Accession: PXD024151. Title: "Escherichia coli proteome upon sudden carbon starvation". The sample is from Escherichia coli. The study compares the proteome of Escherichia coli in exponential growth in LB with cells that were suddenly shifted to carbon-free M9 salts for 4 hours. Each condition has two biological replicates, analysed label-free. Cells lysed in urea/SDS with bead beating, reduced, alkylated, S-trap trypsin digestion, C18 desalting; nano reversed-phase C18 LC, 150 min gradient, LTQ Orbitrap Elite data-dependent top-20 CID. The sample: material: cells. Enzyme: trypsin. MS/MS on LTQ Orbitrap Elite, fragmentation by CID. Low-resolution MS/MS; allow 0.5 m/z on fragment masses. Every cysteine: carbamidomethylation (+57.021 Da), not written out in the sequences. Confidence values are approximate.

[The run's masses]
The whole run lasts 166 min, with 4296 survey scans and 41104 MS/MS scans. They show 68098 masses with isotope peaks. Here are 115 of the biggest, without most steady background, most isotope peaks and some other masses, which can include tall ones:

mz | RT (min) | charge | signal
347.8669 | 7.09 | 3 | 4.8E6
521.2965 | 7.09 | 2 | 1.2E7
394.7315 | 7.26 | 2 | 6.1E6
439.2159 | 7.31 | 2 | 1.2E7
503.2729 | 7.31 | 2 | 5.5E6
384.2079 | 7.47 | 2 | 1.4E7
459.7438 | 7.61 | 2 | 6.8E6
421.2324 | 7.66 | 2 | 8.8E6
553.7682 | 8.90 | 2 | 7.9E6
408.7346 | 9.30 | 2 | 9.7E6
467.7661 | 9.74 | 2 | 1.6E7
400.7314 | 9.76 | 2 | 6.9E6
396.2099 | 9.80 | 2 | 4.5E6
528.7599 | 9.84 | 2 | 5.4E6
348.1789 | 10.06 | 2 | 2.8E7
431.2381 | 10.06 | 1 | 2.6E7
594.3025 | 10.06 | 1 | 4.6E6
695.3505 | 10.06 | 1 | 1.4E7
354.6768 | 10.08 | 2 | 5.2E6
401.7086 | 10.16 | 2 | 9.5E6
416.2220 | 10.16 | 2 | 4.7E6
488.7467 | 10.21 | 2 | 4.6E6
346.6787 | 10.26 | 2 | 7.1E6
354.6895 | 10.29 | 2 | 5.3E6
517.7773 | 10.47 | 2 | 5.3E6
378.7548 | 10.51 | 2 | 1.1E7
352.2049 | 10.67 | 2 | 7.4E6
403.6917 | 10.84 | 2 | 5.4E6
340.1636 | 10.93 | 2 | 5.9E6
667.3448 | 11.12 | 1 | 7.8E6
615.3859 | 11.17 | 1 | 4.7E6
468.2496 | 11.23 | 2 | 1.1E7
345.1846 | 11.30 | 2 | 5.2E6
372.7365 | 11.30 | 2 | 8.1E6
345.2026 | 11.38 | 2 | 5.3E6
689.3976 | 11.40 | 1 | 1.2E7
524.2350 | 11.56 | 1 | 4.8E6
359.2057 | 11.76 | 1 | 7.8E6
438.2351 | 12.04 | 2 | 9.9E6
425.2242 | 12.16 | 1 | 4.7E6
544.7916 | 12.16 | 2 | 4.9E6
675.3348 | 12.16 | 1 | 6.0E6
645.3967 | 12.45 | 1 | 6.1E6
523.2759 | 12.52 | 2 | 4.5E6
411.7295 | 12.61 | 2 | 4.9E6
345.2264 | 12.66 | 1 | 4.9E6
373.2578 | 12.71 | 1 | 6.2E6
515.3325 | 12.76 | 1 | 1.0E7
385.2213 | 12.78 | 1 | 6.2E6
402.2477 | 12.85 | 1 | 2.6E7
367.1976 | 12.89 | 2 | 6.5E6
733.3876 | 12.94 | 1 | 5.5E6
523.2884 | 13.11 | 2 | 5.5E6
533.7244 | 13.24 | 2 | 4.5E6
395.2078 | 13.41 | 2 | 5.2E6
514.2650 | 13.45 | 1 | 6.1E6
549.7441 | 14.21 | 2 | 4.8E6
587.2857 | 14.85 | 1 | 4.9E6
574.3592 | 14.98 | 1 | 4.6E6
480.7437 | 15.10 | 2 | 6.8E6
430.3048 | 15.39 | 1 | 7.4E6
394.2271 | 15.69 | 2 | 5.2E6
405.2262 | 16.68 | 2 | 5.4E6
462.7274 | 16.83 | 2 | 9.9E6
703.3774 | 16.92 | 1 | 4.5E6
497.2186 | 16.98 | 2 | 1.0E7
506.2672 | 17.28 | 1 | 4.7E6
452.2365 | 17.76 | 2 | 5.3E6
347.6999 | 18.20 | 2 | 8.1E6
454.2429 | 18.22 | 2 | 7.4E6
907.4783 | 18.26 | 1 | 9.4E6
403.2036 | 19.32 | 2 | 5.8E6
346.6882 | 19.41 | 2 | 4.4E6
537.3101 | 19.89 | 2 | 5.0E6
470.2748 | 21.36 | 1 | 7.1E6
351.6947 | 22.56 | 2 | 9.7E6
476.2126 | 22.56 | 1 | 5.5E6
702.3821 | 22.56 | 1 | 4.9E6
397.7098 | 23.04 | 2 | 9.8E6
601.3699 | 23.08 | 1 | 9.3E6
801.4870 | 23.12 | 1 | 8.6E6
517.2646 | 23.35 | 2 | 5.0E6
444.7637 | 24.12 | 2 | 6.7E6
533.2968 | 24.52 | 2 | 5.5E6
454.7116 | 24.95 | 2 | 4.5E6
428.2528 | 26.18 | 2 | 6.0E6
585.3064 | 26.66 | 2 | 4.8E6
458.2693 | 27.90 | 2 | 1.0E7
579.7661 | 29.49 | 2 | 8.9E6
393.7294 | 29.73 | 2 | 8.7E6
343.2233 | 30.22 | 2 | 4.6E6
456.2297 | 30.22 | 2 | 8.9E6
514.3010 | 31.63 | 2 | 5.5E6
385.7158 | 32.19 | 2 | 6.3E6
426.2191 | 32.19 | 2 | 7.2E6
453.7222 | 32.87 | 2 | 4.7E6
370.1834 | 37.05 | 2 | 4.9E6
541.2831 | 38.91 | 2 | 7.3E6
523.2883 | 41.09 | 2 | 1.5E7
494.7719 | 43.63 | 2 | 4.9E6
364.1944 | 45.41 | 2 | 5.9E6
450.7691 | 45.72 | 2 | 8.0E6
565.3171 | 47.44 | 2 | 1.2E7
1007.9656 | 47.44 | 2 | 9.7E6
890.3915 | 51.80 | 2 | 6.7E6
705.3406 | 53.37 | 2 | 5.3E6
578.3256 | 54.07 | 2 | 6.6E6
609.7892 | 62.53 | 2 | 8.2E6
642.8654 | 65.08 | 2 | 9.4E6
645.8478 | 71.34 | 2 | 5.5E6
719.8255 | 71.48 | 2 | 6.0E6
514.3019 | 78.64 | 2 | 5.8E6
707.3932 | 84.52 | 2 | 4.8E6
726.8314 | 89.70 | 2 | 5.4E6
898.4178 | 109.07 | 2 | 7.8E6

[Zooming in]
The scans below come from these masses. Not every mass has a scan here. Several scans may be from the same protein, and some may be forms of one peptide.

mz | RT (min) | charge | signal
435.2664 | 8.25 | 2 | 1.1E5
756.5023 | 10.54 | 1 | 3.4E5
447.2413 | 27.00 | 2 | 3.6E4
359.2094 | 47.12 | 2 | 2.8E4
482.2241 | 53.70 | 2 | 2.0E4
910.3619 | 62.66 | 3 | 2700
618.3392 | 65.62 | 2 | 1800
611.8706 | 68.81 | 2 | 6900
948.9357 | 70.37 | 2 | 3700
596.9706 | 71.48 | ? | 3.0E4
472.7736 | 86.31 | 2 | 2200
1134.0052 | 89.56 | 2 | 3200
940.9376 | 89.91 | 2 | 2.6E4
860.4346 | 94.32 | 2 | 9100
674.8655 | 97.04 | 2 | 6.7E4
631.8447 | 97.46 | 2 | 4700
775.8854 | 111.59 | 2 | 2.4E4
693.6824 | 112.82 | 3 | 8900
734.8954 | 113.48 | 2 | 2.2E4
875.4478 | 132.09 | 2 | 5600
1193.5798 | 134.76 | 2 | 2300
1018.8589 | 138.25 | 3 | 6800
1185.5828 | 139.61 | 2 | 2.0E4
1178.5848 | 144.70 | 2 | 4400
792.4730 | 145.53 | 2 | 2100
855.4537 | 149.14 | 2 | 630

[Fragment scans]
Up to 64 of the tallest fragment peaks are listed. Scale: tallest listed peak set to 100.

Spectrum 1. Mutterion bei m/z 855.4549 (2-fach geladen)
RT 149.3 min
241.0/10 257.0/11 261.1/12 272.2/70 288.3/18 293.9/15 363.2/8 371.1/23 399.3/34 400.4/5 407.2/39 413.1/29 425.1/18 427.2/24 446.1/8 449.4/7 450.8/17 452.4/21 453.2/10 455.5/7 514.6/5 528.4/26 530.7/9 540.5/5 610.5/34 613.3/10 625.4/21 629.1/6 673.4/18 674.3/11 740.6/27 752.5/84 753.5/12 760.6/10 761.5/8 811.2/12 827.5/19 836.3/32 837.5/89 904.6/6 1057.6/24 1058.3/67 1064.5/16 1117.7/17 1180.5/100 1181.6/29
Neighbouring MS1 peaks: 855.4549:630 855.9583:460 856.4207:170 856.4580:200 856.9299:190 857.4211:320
Possible identities: {"[Gln->pyro-Glu]-QSSLMVESLVQKLAHG": "high, 90%"}
From: 5'-methylthioadenosine/S-adenosylhomocysteine nucleosidase (mtnN, P0AF14)
Annotated peaks:
  752.5 y7+
  1180.5 y11+
  399.3 b4+
  629.1 b6+
  1057.6 b10+
  827.5 b8-H2O+
  371.1 a4+
  400.4 b4+ M+1
  753.5 y7+ M+1
  1181.6 y11+ M+1

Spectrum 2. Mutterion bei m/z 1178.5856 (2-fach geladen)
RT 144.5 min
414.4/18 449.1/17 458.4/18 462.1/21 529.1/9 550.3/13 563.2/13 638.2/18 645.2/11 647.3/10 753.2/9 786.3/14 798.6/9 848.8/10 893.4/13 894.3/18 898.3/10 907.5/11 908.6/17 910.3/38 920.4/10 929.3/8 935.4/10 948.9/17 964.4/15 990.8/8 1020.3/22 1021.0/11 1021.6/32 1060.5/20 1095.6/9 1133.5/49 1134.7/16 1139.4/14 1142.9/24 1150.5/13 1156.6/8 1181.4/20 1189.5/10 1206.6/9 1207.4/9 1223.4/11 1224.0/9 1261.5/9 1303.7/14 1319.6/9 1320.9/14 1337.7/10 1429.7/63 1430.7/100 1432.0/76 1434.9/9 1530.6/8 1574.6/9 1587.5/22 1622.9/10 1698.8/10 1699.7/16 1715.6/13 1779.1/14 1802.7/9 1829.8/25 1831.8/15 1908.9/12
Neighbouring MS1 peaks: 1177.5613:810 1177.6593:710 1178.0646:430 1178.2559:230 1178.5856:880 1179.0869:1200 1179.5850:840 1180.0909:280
Possible identities: {"SYYINQGTPAQLGGMLVDMAAR": "very high, 99%"}
From: Autoinducer 2-binding protein LsrB (lsrB, Q8XAY9)
Annotated peaks:
  563.2 y5+
  1020.3 y10+
  1133.5 y11+
  1261.5 y12+
  1429.7 y14+
  1530.6 y15+
  1587.5 y16+
  1715.6 y17+
  1829.8 y18+
  1095.6 b10+
  1223.4 b11+
  1908.9 b18+
  645.2 y6-NH3+
  1698.8 y17-NH3+
  910.3 b8-NH3+
  1319.6 b12-NH3+

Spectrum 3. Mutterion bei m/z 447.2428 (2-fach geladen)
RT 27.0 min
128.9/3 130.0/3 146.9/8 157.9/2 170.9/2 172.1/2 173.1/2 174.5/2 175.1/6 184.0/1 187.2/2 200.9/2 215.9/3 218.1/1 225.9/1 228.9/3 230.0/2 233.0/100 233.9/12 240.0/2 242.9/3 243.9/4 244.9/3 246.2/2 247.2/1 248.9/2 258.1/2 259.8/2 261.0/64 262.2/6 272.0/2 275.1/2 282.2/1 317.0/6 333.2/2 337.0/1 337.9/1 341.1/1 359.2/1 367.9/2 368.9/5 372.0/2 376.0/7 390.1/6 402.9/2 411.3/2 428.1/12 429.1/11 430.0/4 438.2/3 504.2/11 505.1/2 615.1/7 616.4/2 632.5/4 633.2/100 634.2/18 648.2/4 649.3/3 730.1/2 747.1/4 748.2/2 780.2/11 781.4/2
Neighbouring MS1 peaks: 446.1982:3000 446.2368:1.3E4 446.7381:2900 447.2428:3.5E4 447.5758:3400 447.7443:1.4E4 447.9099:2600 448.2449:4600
Possible identities: {"LFEQTQK": "very high, 99%"}
From: Lipopolysaccharide core heptose(II) kinase WaaY (waaY, P27240)
Annotated peaks:
  146.9 y1+
  275.1 y2+
  376.0 y3+
  504.2 y4+
  633.2 y5+
  317.0 y5++
  780.2 y6+
  261.0 b2+
  390.1 b3+
  747.1 b6+
  258.1 y2-NH3+
  615.1 y5-H2O+
  242.9 b2-H2O+
  233.0 a2+
  438.2 p-H2O++
  505.1 y4+ M+1
  634.2 y5+ M+1
  748.2 b6+ M+1

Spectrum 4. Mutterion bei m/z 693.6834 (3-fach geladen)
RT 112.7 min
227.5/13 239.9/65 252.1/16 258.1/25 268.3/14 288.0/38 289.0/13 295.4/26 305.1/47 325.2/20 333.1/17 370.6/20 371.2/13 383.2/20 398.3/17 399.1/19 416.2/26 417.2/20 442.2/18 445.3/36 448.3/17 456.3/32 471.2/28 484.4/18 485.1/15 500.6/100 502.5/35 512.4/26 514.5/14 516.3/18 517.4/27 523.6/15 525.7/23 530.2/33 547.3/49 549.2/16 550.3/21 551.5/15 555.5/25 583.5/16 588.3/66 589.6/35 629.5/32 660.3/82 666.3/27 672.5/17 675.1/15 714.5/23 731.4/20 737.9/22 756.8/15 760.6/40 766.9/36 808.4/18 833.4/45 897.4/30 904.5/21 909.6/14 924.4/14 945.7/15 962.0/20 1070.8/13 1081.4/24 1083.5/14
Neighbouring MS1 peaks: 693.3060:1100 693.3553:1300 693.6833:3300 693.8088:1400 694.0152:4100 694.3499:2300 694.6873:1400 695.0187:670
Possible identities: {"SAEQMLADYAPLNKVDSAR": "very high, 99%"}
From: Ribosomal RNA small subunit methyltransferase C (rsmC, Q8X510)
Annotated peaks:
  333.1 y3+
  448.3 y4+
  547.3 y5+
  500.6 y9++
  675.1 y12++
  288.0 b3+
  416.2 b4+
  660.3 b6+
  731.4 b7+
  589.6 b11++
  399.1 b4-NH3+
  766.9 y14++ or b14++

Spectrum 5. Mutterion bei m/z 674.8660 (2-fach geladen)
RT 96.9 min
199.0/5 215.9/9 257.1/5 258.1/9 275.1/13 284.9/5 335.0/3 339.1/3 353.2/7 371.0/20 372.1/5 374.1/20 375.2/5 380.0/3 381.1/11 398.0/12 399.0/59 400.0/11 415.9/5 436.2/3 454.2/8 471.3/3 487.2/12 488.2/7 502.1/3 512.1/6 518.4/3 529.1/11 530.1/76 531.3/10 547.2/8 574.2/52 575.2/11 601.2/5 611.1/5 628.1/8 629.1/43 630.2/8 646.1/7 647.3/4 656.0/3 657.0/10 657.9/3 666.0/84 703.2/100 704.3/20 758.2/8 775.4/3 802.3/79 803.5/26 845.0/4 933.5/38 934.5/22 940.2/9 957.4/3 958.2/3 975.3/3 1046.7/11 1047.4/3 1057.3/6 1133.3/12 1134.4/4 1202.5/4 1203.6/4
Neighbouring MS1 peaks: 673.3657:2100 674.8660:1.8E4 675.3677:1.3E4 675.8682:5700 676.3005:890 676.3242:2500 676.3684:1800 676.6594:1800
Possible identities: {"QSSLMVESLVQK": "very high, 99%"}
From: 5'-methylthioadenosine/S-adenosylhomocysteine nucleosidase (mtnN, P0AF14)
Annotated peaks:
  275.1 y2+
  374.1 y3+
  487.2 y4+
  574.2 y5+
  703.2 y6+
  802.3 y7+
  933.5 y8+
  1046.7 y9+
  1133.3 y10+
  215.9 b2+
  547.2 b5+
  646.1 b6+
  775.4 b7+
  975.3 b9+
  257.1 y2-H2O+
  258.1 y2-NH3+
  1203.6 y11-NH3+
  199.0 b2-NH3+
  284.9 b3-H2O+
  398.0 b4-H2O+
  399.0 b4-NH3+
  529.1 b5-H2O+
  530.1 b5-NH3+
  628.1 b6-H2O+
  629.1 b6-NH3+
  758.2 b7-NH3+
  957.4 b9-H2O+
  1057.3 b10-NH3+
  666.0 p-H2O++
  375.2 y3+ M+1
  400.0 b4-NH3+ M+1
  575.2 y5+ M+1
  630.2 b6-NH3+ M+1
  704.3 y6+ M+1
  803.5 y7+ M+1
  934.5 y8+ M+1
  1134.4 y10+ M+1

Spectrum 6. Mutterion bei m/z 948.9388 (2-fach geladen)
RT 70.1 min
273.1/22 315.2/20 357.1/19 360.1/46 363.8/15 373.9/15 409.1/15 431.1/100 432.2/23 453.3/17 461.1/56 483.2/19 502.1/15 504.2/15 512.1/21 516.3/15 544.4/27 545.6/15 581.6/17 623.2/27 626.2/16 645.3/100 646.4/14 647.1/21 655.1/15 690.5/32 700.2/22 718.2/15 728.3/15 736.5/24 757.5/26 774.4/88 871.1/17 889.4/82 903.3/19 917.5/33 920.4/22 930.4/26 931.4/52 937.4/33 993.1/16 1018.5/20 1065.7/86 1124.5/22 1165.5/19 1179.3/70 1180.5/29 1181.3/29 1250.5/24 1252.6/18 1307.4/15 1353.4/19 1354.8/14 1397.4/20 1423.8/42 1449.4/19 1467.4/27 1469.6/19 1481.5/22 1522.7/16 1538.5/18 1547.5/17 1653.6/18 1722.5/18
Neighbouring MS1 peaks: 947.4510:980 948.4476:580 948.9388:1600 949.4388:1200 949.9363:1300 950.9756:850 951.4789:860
Possible identities: {"AAGDNAM[Oxidation]ANQYETLANAR": "very high, 99%"}
From: Periplasmic trehalase (treA, P13482)
Annotated peaks:
  360.1 y3+
  431.1 y4+
  544.4 y5+
  645.3 y6+
  774.4 y7+
  937.4 y8+
  1065.7 y9+
  1179.3 y10+
  1250.5 y11+
  1397.4 y12+
  315.2 b4+
  647.1 b7+
  718.2 b8+
  1252.6 b12+
  1353.4 b13+
  1722.5 b17+
  920.4 y8-NH3+
  483.2 b6-NH3+
  700.2 b8-H2O+
  1449.4 b14-NH3+
  432.2 y4+ M+1
  646.4 y6+ M+1
  1180.5 y10+ M+1

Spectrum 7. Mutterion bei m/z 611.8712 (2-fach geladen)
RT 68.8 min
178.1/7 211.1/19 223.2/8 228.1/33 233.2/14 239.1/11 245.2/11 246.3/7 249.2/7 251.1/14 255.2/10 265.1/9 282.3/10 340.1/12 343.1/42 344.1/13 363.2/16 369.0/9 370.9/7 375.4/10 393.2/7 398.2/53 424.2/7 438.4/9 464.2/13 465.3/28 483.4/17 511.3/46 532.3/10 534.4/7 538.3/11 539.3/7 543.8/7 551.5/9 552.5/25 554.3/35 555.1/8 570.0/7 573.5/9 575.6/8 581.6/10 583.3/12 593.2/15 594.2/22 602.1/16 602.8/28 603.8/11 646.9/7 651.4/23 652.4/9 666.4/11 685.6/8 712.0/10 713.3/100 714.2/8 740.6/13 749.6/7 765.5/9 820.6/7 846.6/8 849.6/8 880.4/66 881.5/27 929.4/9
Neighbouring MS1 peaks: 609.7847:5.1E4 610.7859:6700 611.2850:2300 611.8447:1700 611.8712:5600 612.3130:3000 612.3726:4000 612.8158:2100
Possible identities: {"DARPPLVVISR": "very high, 99%"}
From: 3'(2'),5'-bisphosphate nucleotidase CysQ (cysQ, P22255)
Annotated peaks:
  375.4 y3+
  573.5 y5+
  880.4 y8+
  554.3 y10++
  343.1 b3+
  749.6 b7+
  245.2 y2-NH3+
  765.5 y7-H2O+
  820.6 a8+
  602.8 p-H2O++
  881.5 y8+ M+1

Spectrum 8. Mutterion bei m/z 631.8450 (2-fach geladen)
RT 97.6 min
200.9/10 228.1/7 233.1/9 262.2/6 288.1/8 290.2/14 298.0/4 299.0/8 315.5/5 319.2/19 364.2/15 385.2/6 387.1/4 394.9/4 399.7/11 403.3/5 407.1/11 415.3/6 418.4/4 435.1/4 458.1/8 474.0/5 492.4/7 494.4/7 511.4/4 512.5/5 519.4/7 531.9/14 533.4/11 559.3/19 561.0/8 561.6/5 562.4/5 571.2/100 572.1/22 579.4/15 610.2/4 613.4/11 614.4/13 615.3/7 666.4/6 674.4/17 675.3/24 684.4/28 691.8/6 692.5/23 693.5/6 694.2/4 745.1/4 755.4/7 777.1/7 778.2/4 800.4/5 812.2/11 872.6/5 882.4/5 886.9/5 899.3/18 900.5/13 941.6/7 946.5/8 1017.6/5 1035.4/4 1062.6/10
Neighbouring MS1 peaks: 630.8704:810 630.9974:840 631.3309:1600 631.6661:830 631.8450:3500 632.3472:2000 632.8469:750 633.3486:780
Possible identities: {"SLYSQLPAIDR": "very high, 99%"}
From: L-seryl-tRNA(Sec) selenium transferase (selA, P0A822)
Annotated peaks:
  290.2 y2+
  403.3 y3+
  571.2 y5+
  684.4 y6+
  812.2 y7+
  899.3 y8+
  1062.6 y9+
  531.9 y9++
  200.9 b2+
  364.2 b3+
  579.4 b5+
  692.5 b6+
  385.2 y3-H2O+
  666.4 y6-H2O+
  882.4 y8-NH3+
  674.4 b6-H2O+
  675.3 b6-NH3+
  572.1 y5+ M+1
  693.5 b6+ M+1

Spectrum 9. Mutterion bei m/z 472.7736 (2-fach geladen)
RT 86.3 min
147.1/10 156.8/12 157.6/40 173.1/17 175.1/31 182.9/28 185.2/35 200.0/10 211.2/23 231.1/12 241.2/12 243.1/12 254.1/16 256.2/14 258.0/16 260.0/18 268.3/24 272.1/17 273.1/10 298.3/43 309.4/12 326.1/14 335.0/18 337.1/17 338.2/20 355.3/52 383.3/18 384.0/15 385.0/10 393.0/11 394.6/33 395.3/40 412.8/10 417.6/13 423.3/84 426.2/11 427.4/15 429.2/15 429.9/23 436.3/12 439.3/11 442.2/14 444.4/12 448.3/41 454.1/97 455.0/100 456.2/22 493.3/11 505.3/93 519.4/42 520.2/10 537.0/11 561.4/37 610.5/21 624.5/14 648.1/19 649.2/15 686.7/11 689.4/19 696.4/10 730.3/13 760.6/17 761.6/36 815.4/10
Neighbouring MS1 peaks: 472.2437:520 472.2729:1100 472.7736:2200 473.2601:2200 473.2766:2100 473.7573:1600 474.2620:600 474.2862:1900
Possible identities: {"ALAQLLCR": "high, 90%"}
From: L-seryl-tRNA(Sec) selenium transferase (selA, P0A822)
Annotated peaks:
  175.1 y1+
  335.0 y2+
  448.3 y3+
  561.4 y4+
  689.4 y5+
  185.2 b2+
  256.2 b3+
  610.5 b6+

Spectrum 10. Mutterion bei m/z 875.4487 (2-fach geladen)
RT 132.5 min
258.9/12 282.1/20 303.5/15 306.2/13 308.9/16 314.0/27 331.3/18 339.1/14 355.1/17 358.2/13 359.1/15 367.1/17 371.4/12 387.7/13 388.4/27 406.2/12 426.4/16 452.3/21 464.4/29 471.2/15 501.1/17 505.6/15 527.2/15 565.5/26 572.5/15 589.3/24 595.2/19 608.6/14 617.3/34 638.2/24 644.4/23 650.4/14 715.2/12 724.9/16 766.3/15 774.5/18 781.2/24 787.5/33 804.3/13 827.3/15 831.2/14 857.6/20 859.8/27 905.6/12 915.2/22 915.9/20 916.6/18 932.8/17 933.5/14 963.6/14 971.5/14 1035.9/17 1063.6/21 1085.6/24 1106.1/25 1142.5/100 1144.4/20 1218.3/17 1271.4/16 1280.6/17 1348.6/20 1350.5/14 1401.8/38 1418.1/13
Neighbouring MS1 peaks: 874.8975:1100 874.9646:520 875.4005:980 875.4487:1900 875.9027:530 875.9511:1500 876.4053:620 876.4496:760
Possible identities: {"VVMTADAVKQVEEM[Oxidation]LA": "high, 90%"}
From: Large ribosomal subunit protein uL4 (rplD, P60725)
Annotated peaks:
  963.6 y8+
  617.3 b6+
  787.5 b8+
  1142.5 b11+
  589.3 a6+

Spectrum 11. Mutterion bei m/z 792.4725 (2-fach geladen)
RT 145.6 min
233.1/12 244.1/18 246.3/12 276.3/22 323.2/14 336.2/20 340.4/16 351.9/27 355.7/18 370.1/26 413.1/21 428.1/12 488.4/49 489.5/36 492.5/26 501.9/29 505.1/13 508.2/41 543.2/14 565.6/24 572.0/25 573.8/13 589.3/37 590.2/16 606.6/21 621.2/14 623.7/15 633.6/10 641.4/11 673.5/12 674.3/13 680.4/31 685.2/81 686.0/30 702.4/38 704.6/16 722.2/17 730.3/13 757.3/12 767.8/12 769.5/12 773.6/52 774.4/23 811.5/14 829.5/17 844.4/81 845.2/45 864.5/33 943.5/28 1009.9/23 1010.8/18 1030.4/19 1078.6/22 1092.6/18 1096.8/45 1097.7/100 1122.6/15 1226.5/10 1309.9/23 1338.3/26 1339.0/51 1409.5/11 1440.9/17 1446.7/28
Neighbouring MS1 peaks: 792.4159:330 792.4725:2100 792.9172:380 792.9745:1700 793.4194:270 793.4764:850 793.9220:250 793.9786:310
Possible identities: {"TLPELSVAALTEIVK": "very high, 99%"}
From: Galactose-1-phosphate uridylyltransferase (galT, P09148)
Annotated peaks:
  246.3 y2+
  488.4 y4+
  589.3 y5+
  702.4 y6+
  773.6 y7+
  844.4 y8+
  943.5 y9+
  1030.4 y10+
  641.4 b6+
  811.5 b8+
  1096.8 b11+
  1339.0 b13+
  864.5 b9-H2O+
  1078.6 b11-H2O+
  413.1 a4+
  590.2 y5+ M+1
  774.4 y7+ M+1
  845.2 y8+ M+1

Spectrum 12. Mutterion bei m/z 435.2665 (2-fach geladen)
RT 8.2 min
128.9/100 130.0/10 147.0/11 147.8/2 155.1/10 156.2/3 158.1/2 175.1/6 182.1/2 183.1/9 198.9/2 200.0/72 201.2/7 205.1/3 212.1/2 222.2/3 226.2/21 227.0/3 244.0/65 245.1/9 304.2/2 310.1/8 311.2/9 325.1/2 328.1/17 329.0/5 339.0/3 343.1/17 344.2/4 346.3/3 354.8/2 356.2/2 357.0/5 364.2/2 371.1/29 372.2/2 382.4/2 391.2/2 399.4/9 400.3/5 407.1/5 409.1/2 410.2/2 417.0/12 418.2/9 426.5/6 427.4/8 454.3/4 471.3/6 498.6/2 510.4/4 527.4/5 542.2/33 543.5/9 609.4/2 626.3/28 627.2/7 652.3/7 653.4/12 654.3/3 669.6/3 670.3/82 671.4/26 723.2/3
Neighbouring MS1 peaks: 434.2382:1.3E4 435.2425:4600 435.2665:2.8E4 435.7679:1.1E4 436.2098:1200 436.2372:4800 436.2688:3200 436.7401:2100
Possible identities: {"AKQAQVPK": "very high, 99%"}
From: Probable transcriptional regulatory protein YeeN (yeeN, Q8X8V5)
Annotated peaks:
  147.0 y1+
  244.0 y2+
  343.1 y3+
  471.3 y4+
  542.2 y5+
  670.3 y6+
  200.0 b2+
  328.1 b3+
  626.3 b6+
  723.2 b7+
  128.9 y1-H2O+
  325.1 y3-H2O+
  652.3 y6-H2O+
  182.1 b2-H2O+
  183.1 b2-NH3+
  310.1 b3-H2O+
  311.2 b3-NH3+
  371.1 a4+
  627.2 b6+ M+1
  671.4 y6+ M+1

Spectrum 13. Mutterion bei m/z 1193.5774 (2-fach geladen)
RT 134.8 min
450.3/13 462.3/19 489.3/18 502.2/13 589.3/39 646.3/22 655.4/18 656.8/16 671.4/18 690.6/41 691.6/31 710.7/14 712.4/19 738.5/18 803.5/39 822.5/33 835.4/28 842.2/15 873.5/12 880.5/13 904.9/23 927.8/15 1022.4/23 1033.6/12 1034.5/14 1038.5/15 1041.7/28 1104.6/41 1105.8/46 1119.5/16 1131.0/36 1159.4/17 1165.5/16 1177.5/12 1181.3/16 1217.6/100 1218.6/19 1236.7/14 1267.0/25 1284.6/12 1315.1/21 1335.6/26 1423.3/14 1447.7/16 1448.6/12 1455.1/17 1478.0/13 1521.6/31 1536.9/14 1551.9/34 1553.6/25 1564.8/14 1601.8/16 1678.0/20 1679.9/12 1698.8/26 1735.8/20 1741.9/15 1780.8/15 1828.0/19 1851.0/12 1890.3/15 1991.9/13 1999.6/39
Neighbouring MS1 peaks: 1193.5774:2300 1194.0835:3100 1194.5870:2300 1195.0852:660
Possible identities: {"YEGFGPNGSM[Oxidation]IIAETLTSNVNR": "very high, 99%"}
From: Probable transcriptional regulatory protein YeeN (yeeN, Q8X8V5)
Annotated peaks:
  502.2 y4+
  589.3 y5+
  690.6 y6+
  803.5 y7+
  1033.6 y9+
  1104.6 y10+
  1217.6 y11+
  1478.0 y13+
  1564.8 y14+
  1735.8 y16+
  822.5 b8+
  1038.5 b10-H2O+
  1335.6 b13-H2O+
  1679.9 b16-NH3+
  1780.8 b17-NH3+
  1218.6 y11+ M+1

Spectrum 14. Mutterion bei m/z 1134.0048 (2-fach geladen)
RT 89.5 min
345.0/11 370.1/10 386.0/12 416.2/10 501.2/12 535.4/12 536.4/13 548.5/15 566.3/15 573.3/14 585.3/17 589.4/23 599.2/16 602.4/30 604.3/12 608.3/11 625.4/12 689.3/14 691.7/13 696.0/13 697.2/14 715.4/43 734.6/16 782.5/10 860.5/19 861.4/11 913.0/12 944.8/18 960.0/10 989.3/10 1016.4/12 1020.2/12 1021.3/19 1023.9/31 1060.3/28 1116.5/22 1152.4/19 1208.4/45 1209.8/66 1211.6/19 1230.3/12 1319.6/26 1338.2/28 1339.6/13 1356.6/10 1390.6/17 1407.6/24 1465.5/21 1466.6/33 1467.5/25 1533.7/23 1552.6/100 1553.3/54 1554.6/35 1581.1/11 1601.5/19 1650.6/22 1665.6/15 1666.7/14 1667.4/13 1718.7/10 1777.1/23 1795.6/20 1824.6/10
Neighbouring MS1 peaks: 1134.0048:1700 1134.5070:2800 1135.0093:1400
Possible identities: {"TINDSAISEQGMCEEEQVAR": "high, 90%"}
From: Transcriptional regulator LsrR (lsrR, P76141)
Annotated peaks:
  860.5 y7+
  1208.4 y10+
  1465.5 y12+
  1552.6 y13+
  715.4 b7+
  1116.5 b11+
  1407.6 b13+
  1718.7 y15-H2O+
  1390.6 b13-NH3+
  416.2 a4+
  585.3 b6-NH3+ or y5-NH3+
  602.4 y5+ or b6+
  1665.6 b15+ or y14+
  861.4 y7+ M+1

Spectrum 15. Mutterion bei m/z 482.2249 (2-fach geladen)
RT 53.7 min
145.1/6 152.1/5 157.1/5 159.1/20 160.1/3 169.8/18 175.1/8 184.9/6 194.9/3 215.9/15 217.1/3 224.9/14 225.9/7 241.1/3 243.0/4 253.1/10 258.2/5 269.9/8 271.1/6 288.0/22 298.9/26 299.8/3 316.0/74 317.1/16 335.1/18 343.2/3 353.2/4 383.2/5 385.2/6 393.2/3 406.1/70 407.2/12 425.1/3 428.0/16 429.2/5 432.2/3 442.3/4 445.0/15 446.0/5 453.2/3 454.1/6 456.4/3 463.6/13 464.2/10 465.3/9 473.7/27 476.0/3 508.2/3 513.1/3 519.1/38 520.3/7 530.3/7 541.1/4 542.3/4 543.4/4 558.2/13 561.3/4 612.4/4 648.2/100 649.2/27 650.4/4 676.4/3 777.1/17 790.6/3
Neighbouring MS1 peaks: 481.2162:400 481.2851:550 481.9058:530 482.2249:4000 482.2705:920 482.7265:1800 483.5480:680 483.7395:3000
Possible identities: {"WEEIACR": "very high, 99%"}
From: Epimerase family protein YfcH (yfcH, P77775)
Annotated peaks:
  175.1 y1+
  335.1 y2+
  406.1 y3+
  519.1 y4+
  648.2 y5+
  316.0 b2+
  445.0 b3+
  558.2 b4+
  157.1 y1-H2O+
  428.0 b3-NH3+
  288.0 a2+
  407.2 y3+ M+1
  429.2 b3-NH3+ M+1
  446.0 b3+ M+1
  520.3 y4+ M+1
  649.2 y5+ M+1

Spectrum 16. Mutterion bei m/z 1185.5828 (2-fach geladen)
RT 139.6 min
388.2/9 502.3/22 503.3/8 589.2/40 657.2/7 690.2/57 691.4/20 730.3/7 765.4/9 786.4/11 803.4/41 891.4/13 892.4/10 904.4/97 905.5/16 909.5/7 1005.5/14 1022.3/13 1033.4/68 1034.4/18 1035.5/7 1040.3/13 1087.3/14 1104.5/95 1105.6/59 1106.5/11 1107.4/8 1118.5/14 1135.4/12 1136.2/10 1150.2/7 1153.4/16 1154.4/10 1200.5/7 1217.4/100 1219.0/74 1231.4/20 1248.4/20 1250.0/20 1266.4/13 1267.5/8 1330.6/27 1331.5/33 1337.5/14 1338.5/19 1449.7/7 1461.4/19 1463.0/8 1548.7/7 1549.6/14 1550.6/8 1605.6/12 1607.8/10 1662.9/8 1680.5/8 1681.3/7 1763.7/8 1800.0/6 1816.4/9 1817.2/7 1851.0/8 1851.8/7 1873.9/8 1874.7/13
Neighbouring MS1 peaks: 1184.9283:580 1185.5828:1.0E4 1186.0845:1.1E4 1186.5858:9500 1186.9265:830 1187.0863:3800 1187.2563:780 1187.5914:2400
Compared with scan 13, this peptide measures about 15.99 Da lighter. Recurring here: that scan's y4+, y5+, y6+, y7+, y9+, y10+ and y11+. Moved by the same mass: scan 13's y14+ to 1548.7.
Possible identities: {"YEGFGPNGSMIIAETLTSNVNR": "very high, 99%"}
From: Probable transcriptional regulatory protein YeeN (yeeN, Q8X8V5)
Annotated peaks:
  388.2 y3+
  502.3 y4+
  589.2 y5+
  690.2 y6+
  803.4 y7+
  904.4 y8+
  1033.4 y9+
  1104.5 y10+
  1217.4 y11+
  1330.6 y12+
  1548.7 y14+
  1605.6 y15+
  1873.9 y18+
  765.4 b7+
  1040.3 b10+
  1153.4 b11+
  1266.4 b12+
  1337.5 b13+
  1200.5 y11-NH3+
  891.4 b9-H2O+
  1022.3 b10-H2O+
  1135.4 b11-H2O+
  1248.4 b12-H2O+
  1449.7 b14-NH3+
  1549.6 b15-H2O+
  1662.9 b16-H2O+
  1763.7 b17-H2O+
  503.3 y4+ M+1
  691.4 y6+ M+1
  905.5 y8+ M+1
  1034.4 y9+ M+1
  1105.6 y10+ M+1
  1136.2 b11-H2O+ M+1
  1154.4 b11+ M+1
  1267.5 b12+ M+1

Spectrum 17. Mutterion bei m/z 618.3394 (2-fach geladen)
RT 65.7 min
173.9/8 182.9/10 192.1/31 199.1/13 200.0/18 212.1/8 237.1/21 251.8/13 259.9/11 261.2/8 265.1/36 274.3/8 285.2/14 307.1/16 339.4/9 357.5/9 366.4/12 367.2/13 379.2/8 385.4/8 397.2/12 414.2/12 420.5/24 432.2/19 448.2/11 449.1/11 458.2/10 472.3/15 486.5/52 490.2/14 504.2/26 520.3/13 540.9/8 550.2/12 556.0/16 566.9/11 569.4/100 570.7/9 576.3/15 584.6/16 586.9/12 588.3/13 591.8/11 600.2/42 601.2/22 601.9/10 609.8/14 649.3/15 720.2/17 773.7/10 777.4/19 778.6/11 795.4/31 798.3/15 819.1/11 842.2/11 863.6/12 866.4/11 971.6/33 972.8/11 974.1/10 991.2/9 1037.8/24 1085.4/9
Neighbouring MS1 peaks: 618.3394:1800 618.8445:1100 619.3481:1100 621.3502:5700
Possible identities: {"YTPTGETIVVR": "very high, 99%"}
From: Sensor histidine kinase CusS (cusS, P77485)
Annotated peaks:
  274.3 y2+
  773.7 y7+
  971.6 y9+
  265.1 b2+
  520.3 b5+
  649.3 b6+
  863.6 b8+
  237.1 a2+
  486.5 y4+ or y9++

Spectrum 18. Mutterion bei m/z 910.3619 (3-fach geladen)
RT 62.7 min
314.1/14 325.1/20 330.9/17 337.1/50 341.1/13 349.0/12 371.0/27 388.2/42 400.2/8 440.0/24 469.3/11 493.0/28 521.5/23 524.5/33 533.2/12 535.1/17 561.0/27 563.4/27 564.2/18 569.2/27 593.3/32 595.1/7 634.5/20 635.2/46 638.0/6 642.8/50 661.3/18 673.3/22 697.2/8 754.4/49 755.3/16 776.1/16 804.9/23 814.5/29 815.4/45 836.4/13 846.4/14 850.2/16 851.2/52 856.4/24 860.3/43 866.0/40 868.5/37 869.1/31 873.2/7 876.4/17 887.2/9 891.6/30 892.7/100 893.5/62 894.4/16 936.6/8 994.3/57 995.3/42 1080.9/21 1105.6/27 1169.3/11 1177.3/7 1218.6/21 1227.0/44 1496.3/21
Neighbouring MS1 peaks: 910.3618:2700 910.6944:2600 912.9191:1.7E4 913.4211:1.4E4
Possible identities: no reliable match

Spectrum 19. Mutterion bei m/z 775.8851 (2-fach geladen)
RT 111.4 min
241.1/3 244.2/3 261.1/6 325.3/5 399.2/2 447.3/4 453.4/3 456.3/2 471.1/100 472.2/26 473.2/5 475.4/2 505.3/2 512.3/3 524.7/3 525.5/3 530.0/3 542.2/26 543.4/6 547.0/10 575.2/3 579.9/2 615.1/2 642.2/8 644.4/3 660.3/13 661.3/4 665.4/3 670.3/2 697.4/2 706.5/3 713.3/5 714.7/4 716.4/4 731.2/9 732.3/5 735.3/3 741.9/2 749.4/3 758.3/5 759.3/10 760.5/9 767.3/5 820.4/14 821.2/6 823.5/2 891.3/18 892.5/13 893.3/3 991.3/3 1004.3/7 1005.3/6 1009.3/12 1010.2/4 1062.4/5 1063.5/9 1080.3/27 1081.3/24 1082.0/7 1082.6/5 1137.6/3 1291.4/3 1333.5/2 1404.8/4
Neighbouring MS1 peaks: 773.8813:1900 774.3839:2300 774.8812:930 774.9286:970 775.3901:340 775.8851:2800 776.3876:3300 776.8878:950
Possible identities: {"SAEQMLADYAPLNK": "very high, 99%"}
From: Ribosomal RNA small subunit methyltransferase C (rsmC, Q8X510)
Annotated peaks:
  261.1 y2+
  471.1 y4+
  542.2 y5+
  820.4 y7+
  891.3 y8+
  547.0 b5+
  660.3 b6+
  731.2 b7+
  1009.3 b9+
  1080.3 b10+
  530.0 b5-NH3+
  642.2 b6-H2O+
  713.3 b7-H2O+
  991.3 b9-H2O+
  1062.4 b10-H2O+
  472.2 y4+ M+1
  543.4 y5+ M+1
  661.3 b6+ M+1
  821.2 y7+ M+1
  1010.2 b9+ M+1

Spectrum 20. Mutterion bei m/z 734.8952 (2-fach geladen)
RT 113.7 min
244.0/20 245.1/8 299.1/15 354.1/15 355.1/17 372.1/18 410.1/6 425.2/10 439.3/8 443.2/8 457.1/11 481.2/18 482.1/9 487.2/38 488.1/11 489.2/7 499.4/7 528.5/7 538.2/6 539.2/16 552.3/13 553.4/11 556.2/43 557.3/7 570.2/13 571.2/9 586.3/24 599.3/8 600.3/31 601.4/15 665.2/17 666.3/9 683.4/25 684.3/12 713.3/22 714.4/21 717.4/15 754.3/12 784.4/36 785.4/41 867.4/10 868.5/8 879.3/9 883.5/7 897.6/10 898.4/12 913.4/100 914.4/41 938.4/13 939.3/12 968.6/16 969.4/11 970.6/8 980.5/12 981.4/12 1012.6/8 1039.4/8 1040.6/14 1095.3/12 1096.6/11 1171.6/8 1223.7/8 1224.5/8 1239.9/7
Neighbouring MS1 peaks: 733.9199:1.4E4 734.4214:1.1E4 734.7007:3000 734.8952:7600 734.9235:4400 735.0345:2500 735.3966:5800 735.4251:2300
Possible identities: {"NAISAVPVMPWRQ": "very high, 99%"}
From: Protein CreA (creA, P0AE93)
Annotated peaks:
  489.2 y3+
  586.3 y4+
  717.4 y5+
  913.4 y7+
  1012.6 y8+
  299.1 b3+
  457.1 b5+
  556.2 b6+
  883.5 b9+
  980.5 b10+
  439.3 b5-H2O+
  538.2 b6-H2O+
  539.2 b6-NH3+
  557.3 b6+ M+1
  914.4 y7+ M+1

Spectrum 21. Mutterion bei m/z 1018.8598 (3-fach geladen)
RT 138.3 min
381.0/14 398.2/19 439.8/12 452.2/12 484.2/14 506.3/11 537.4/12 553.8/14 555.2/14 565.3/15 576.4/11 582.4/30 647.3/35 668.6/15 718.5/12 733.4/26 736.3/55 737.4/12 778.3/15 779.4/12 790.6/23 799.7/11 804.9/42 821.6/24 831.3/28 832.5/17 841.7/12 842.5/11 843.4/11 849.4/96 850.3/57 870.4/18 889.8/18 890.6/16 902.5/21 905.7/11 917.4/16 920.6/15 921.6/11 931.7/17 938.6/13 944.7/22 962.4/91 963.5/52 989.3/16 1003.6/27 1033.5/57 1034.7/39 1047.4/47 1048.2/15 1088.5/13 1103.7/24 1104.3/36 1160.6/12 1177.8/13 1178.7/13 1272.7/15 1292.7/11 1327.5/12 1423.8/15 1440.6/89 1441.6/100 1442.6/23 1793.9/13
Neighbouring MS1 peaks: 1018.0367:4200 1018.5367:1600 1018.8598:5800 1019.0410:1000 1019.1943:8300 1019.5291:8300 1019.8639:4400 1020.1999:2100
Possible identities: {"AYSDLDAIIAPDANALPAAAQAAENLKNDK": "high, 90%"}
From: Autoinducer 2-binding protein LsrB (lsrB, Q8XAY9)
Annotated peaks:
  1272.7 y12+
  1440.6 y14+
  870.4 y17++
  1047.4 y21++
  1103.7 y22++
  1160.6 y23++
  736.3 b7+
  849.4 b8+
  962.4 b9+
  1033.5 b10+
  843.4 y7-NH3+
  1423.8 y14-NH3+
  647.3 b6-H2O+
  831.3 b8-H2O+
  737.4 b7+ M+1
  832.5 b8-H2O+ M+1
  850.3 b8+ M+1
  963.5 b9+ M+1
  1034.7 b10+ M+1
  1441.6 y14+ M+1

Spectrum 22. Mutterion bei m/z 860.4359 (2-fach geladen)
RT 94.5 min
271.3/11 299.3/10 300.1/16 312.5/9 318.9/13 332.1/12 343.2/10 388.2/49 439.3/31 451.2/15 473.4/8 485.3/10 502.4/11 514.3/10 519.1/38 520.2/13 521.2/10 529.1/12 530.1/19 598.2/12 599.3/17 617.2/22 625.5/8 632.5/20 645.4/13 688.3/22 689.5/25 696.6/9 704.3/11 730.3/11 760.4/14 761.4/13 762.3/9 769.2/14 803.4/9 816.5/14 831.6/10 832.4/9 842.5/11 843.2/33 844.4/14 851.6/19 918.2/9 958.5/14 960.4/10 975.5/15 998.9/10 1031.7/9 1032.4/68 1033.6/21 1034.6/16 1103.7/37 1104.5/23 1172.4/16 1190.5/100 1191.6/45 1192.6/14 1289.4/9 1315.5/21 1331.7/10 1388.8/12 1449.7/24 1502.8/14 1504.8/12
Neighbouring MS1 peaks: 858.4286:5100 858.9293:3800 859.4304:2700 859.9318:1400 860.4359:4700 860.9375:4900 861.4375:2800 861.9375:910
Possible identities: {"AQACVSAGNTGALMGLAK": "very high, 99%"}
From: Phosphate acyltransferase (plsX, P65737)
Annotated peaks:
  388.2 y4+
  519.1 y5+
  760.4 y8+
  975.5 y10+
  1032.4 y11+
  1103.7 y12+
  1190.5 y13+
  645.4 y14++
  1449.7 y15+
  530.1 b5+
  617.2 b6+
  688.3 b7+
  960.4 b10+
  958.5 y10-NH3+
  599.3 b6-H2O+
  1315.5 b14-NH3+
  1502.8 b16+ or y16-H2O+
  851.6 p-H2O++
  520.2 y5+ M+1
  1033.6 y11+ M+1
  1104.5 y12+ M+1
  1191.6 y13+ M+1

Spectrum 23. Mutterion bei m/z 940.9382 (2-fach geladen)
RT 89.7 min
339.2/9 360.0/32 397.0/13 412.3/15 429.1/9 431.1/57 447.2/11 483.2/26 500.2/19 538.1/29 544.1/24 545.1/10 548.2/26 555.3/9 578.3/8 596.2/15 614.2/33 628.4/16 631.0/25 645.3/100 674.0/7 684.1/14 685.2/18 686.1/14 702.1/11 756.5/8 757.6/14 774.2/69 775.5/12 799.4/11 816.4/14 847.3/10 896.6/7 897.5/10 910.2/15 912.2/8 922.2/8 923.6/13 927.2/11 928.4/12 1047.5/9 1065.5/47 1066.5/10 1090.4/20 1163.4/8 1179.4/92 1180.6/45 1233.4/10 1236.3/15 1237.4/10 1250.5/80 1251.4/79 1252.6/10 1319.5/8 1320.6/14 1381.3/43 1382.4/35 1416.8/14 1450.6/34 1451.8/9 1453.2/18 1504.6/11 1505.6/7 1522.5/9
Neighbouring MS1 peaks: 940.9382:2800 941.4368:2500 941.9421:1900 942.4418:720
Compared with scan 6, this peptide measures about 16.00 Da lighter. Recurring here: scan 6's y3+, y4+, y5+, y6+, y7+, y9+, y10+ and y11+. Shifted by that mass: scan 6's b7+ to 631.0, b8+ to 702.1, b12+ to 1236.3, y12+ to 1381.3.
Possible identities: {"AAGDNAMANQYETLANAR": "very high, 99%"}
From: Periplasmic trehalase (treA, P13482)
Annotated peaks:
  360.0 y3+
  431.1 y4+
  544.1 y5+
  645.3 y6+
  774.2 y7+
  1065.5 y9+
  1179.4 y10+
  1250.5 y11+
  1381.3 y12+
  429.1 b5+
  500.2 b6+
  631.0 b7+
  702.1 b8+
  1236.3 b12+
  1450.6 b14+
  1047.5 y9-H2O+
  1233.4 y11-NH3+
  483.2 b6-NH3+
  684.1 b8-H2O+
  685.2 b8-NH3+
  927.2 b10-NH3+
  1319.5 b13-H2O+
  1504.6 b15-NH3+
  674.0 a8+
  545.1 y5+ M+1
  1066.5 y9+ M+1
  1180.6 y10+ M+1
  1237.4 b12+ M+1
  1251.4 y11+ M+1
  1382.4 y12+ M+1
  1451.8 b14+ M+1
  1505.6 b15-NH3+ M+1

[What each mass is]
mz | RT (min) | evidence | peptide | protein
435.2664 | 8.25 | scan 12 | AKQAQVPK | yeeN
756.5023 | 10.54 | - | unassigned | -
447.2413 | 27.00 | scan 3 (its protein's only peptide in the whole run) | LFEQTQK | waaY (rests on one peptide)
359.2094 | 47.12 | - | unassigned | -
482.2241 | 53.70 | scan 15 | WEEIACR | yfcH
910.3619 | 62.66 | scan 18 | unassigned | -
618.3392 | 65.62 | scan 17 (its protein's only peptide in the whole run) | YTPTGETIVVR | cusS (rests on one peptide)
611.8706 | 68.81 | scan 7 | DARPPLVVISR | cysQ
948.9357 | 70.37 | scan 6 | AAGDNAM[Oxidation]ANQYETLANAR | treA
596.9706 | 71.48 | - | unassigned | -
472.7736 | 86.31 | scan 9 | ALAQLLCR | selA
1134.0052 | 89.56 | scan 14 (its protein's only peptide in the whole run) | TINDSAISEQGMCEEEQVAR | lsrR (rests on one peptide)
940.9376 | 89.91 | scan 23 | AAGDNAMANQYETLANAR | treA
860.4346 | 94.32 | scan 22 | AQACVSAGNTGALMGLAK | plsX
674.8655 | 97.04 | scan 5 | QSSLMVESLVQK | mtnN
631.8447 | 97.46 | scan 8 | SLYSQLPAIDR | selA
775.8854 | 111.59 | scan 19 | SAEQMLADYAPLNK | rsmC
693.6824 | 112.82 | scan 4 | SAEQMLADYAPLNKVDSAR | rsmC
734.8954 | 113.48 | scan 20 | NAISAVPVMPWRQ | creA
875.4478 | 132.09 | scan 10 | VVMTADAVKQVEEM[Oxidation]LA | rplD
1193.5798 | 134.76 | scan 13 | YEGFGPNGSM[Oxidation]IIAETLTSNVNR | yeeN
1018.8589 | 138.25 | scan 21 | AYSDLDAIIAPDANALPAAAQAAENLKNDK | lsrB
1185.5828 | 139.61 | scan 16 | YEGFGPNGSMIIAETLTSNVNR | yeeN
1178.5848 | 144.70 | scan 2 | SYYINQGTPAQLGGMLVDMAAR | lsrB
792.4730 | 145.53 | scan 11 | TLPELSVAALTEIVK | galT
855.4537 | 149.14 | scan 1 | [Gln->pyro-Glu]-QSSLMVESLVQKLAHG | mtnN

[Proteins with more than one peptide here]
- Scans 1 and 5: 2 peptides of 5'-methylthioadenosine/S-adenosylhomocysteine nucleosidase (mtnN, P0AF14). These scans cover residues 217-232 of its 232 residues.
- Scans 2 and 21: 2 peptides of Autoinducer 2-binding protein LsrB (lsrB, Q8XAY9). These scans cover residues 125-146 and 210-239 of its 340 residues.
- Scans 4 and 19: 2 peptides of Ribosomal RNA small subunit methyltransferase C (rsmC, Q8X510). These scans cover residues 120-138 of its 343 residues.
- Scans 8 and 9: 2 peptides of L-seryl-tRNA(Sec) selenium transferase (selA, P0A822). These scans cover residues 7-17 and 133-140 of its 463 residues.
- Scans 12, 13 and 16: 2 peptides of Probable transcriptional regulatory protein YeeN (yeeN, Q8X8V5). These scans cover residues 54-61 and 84-105 of its 238 residues.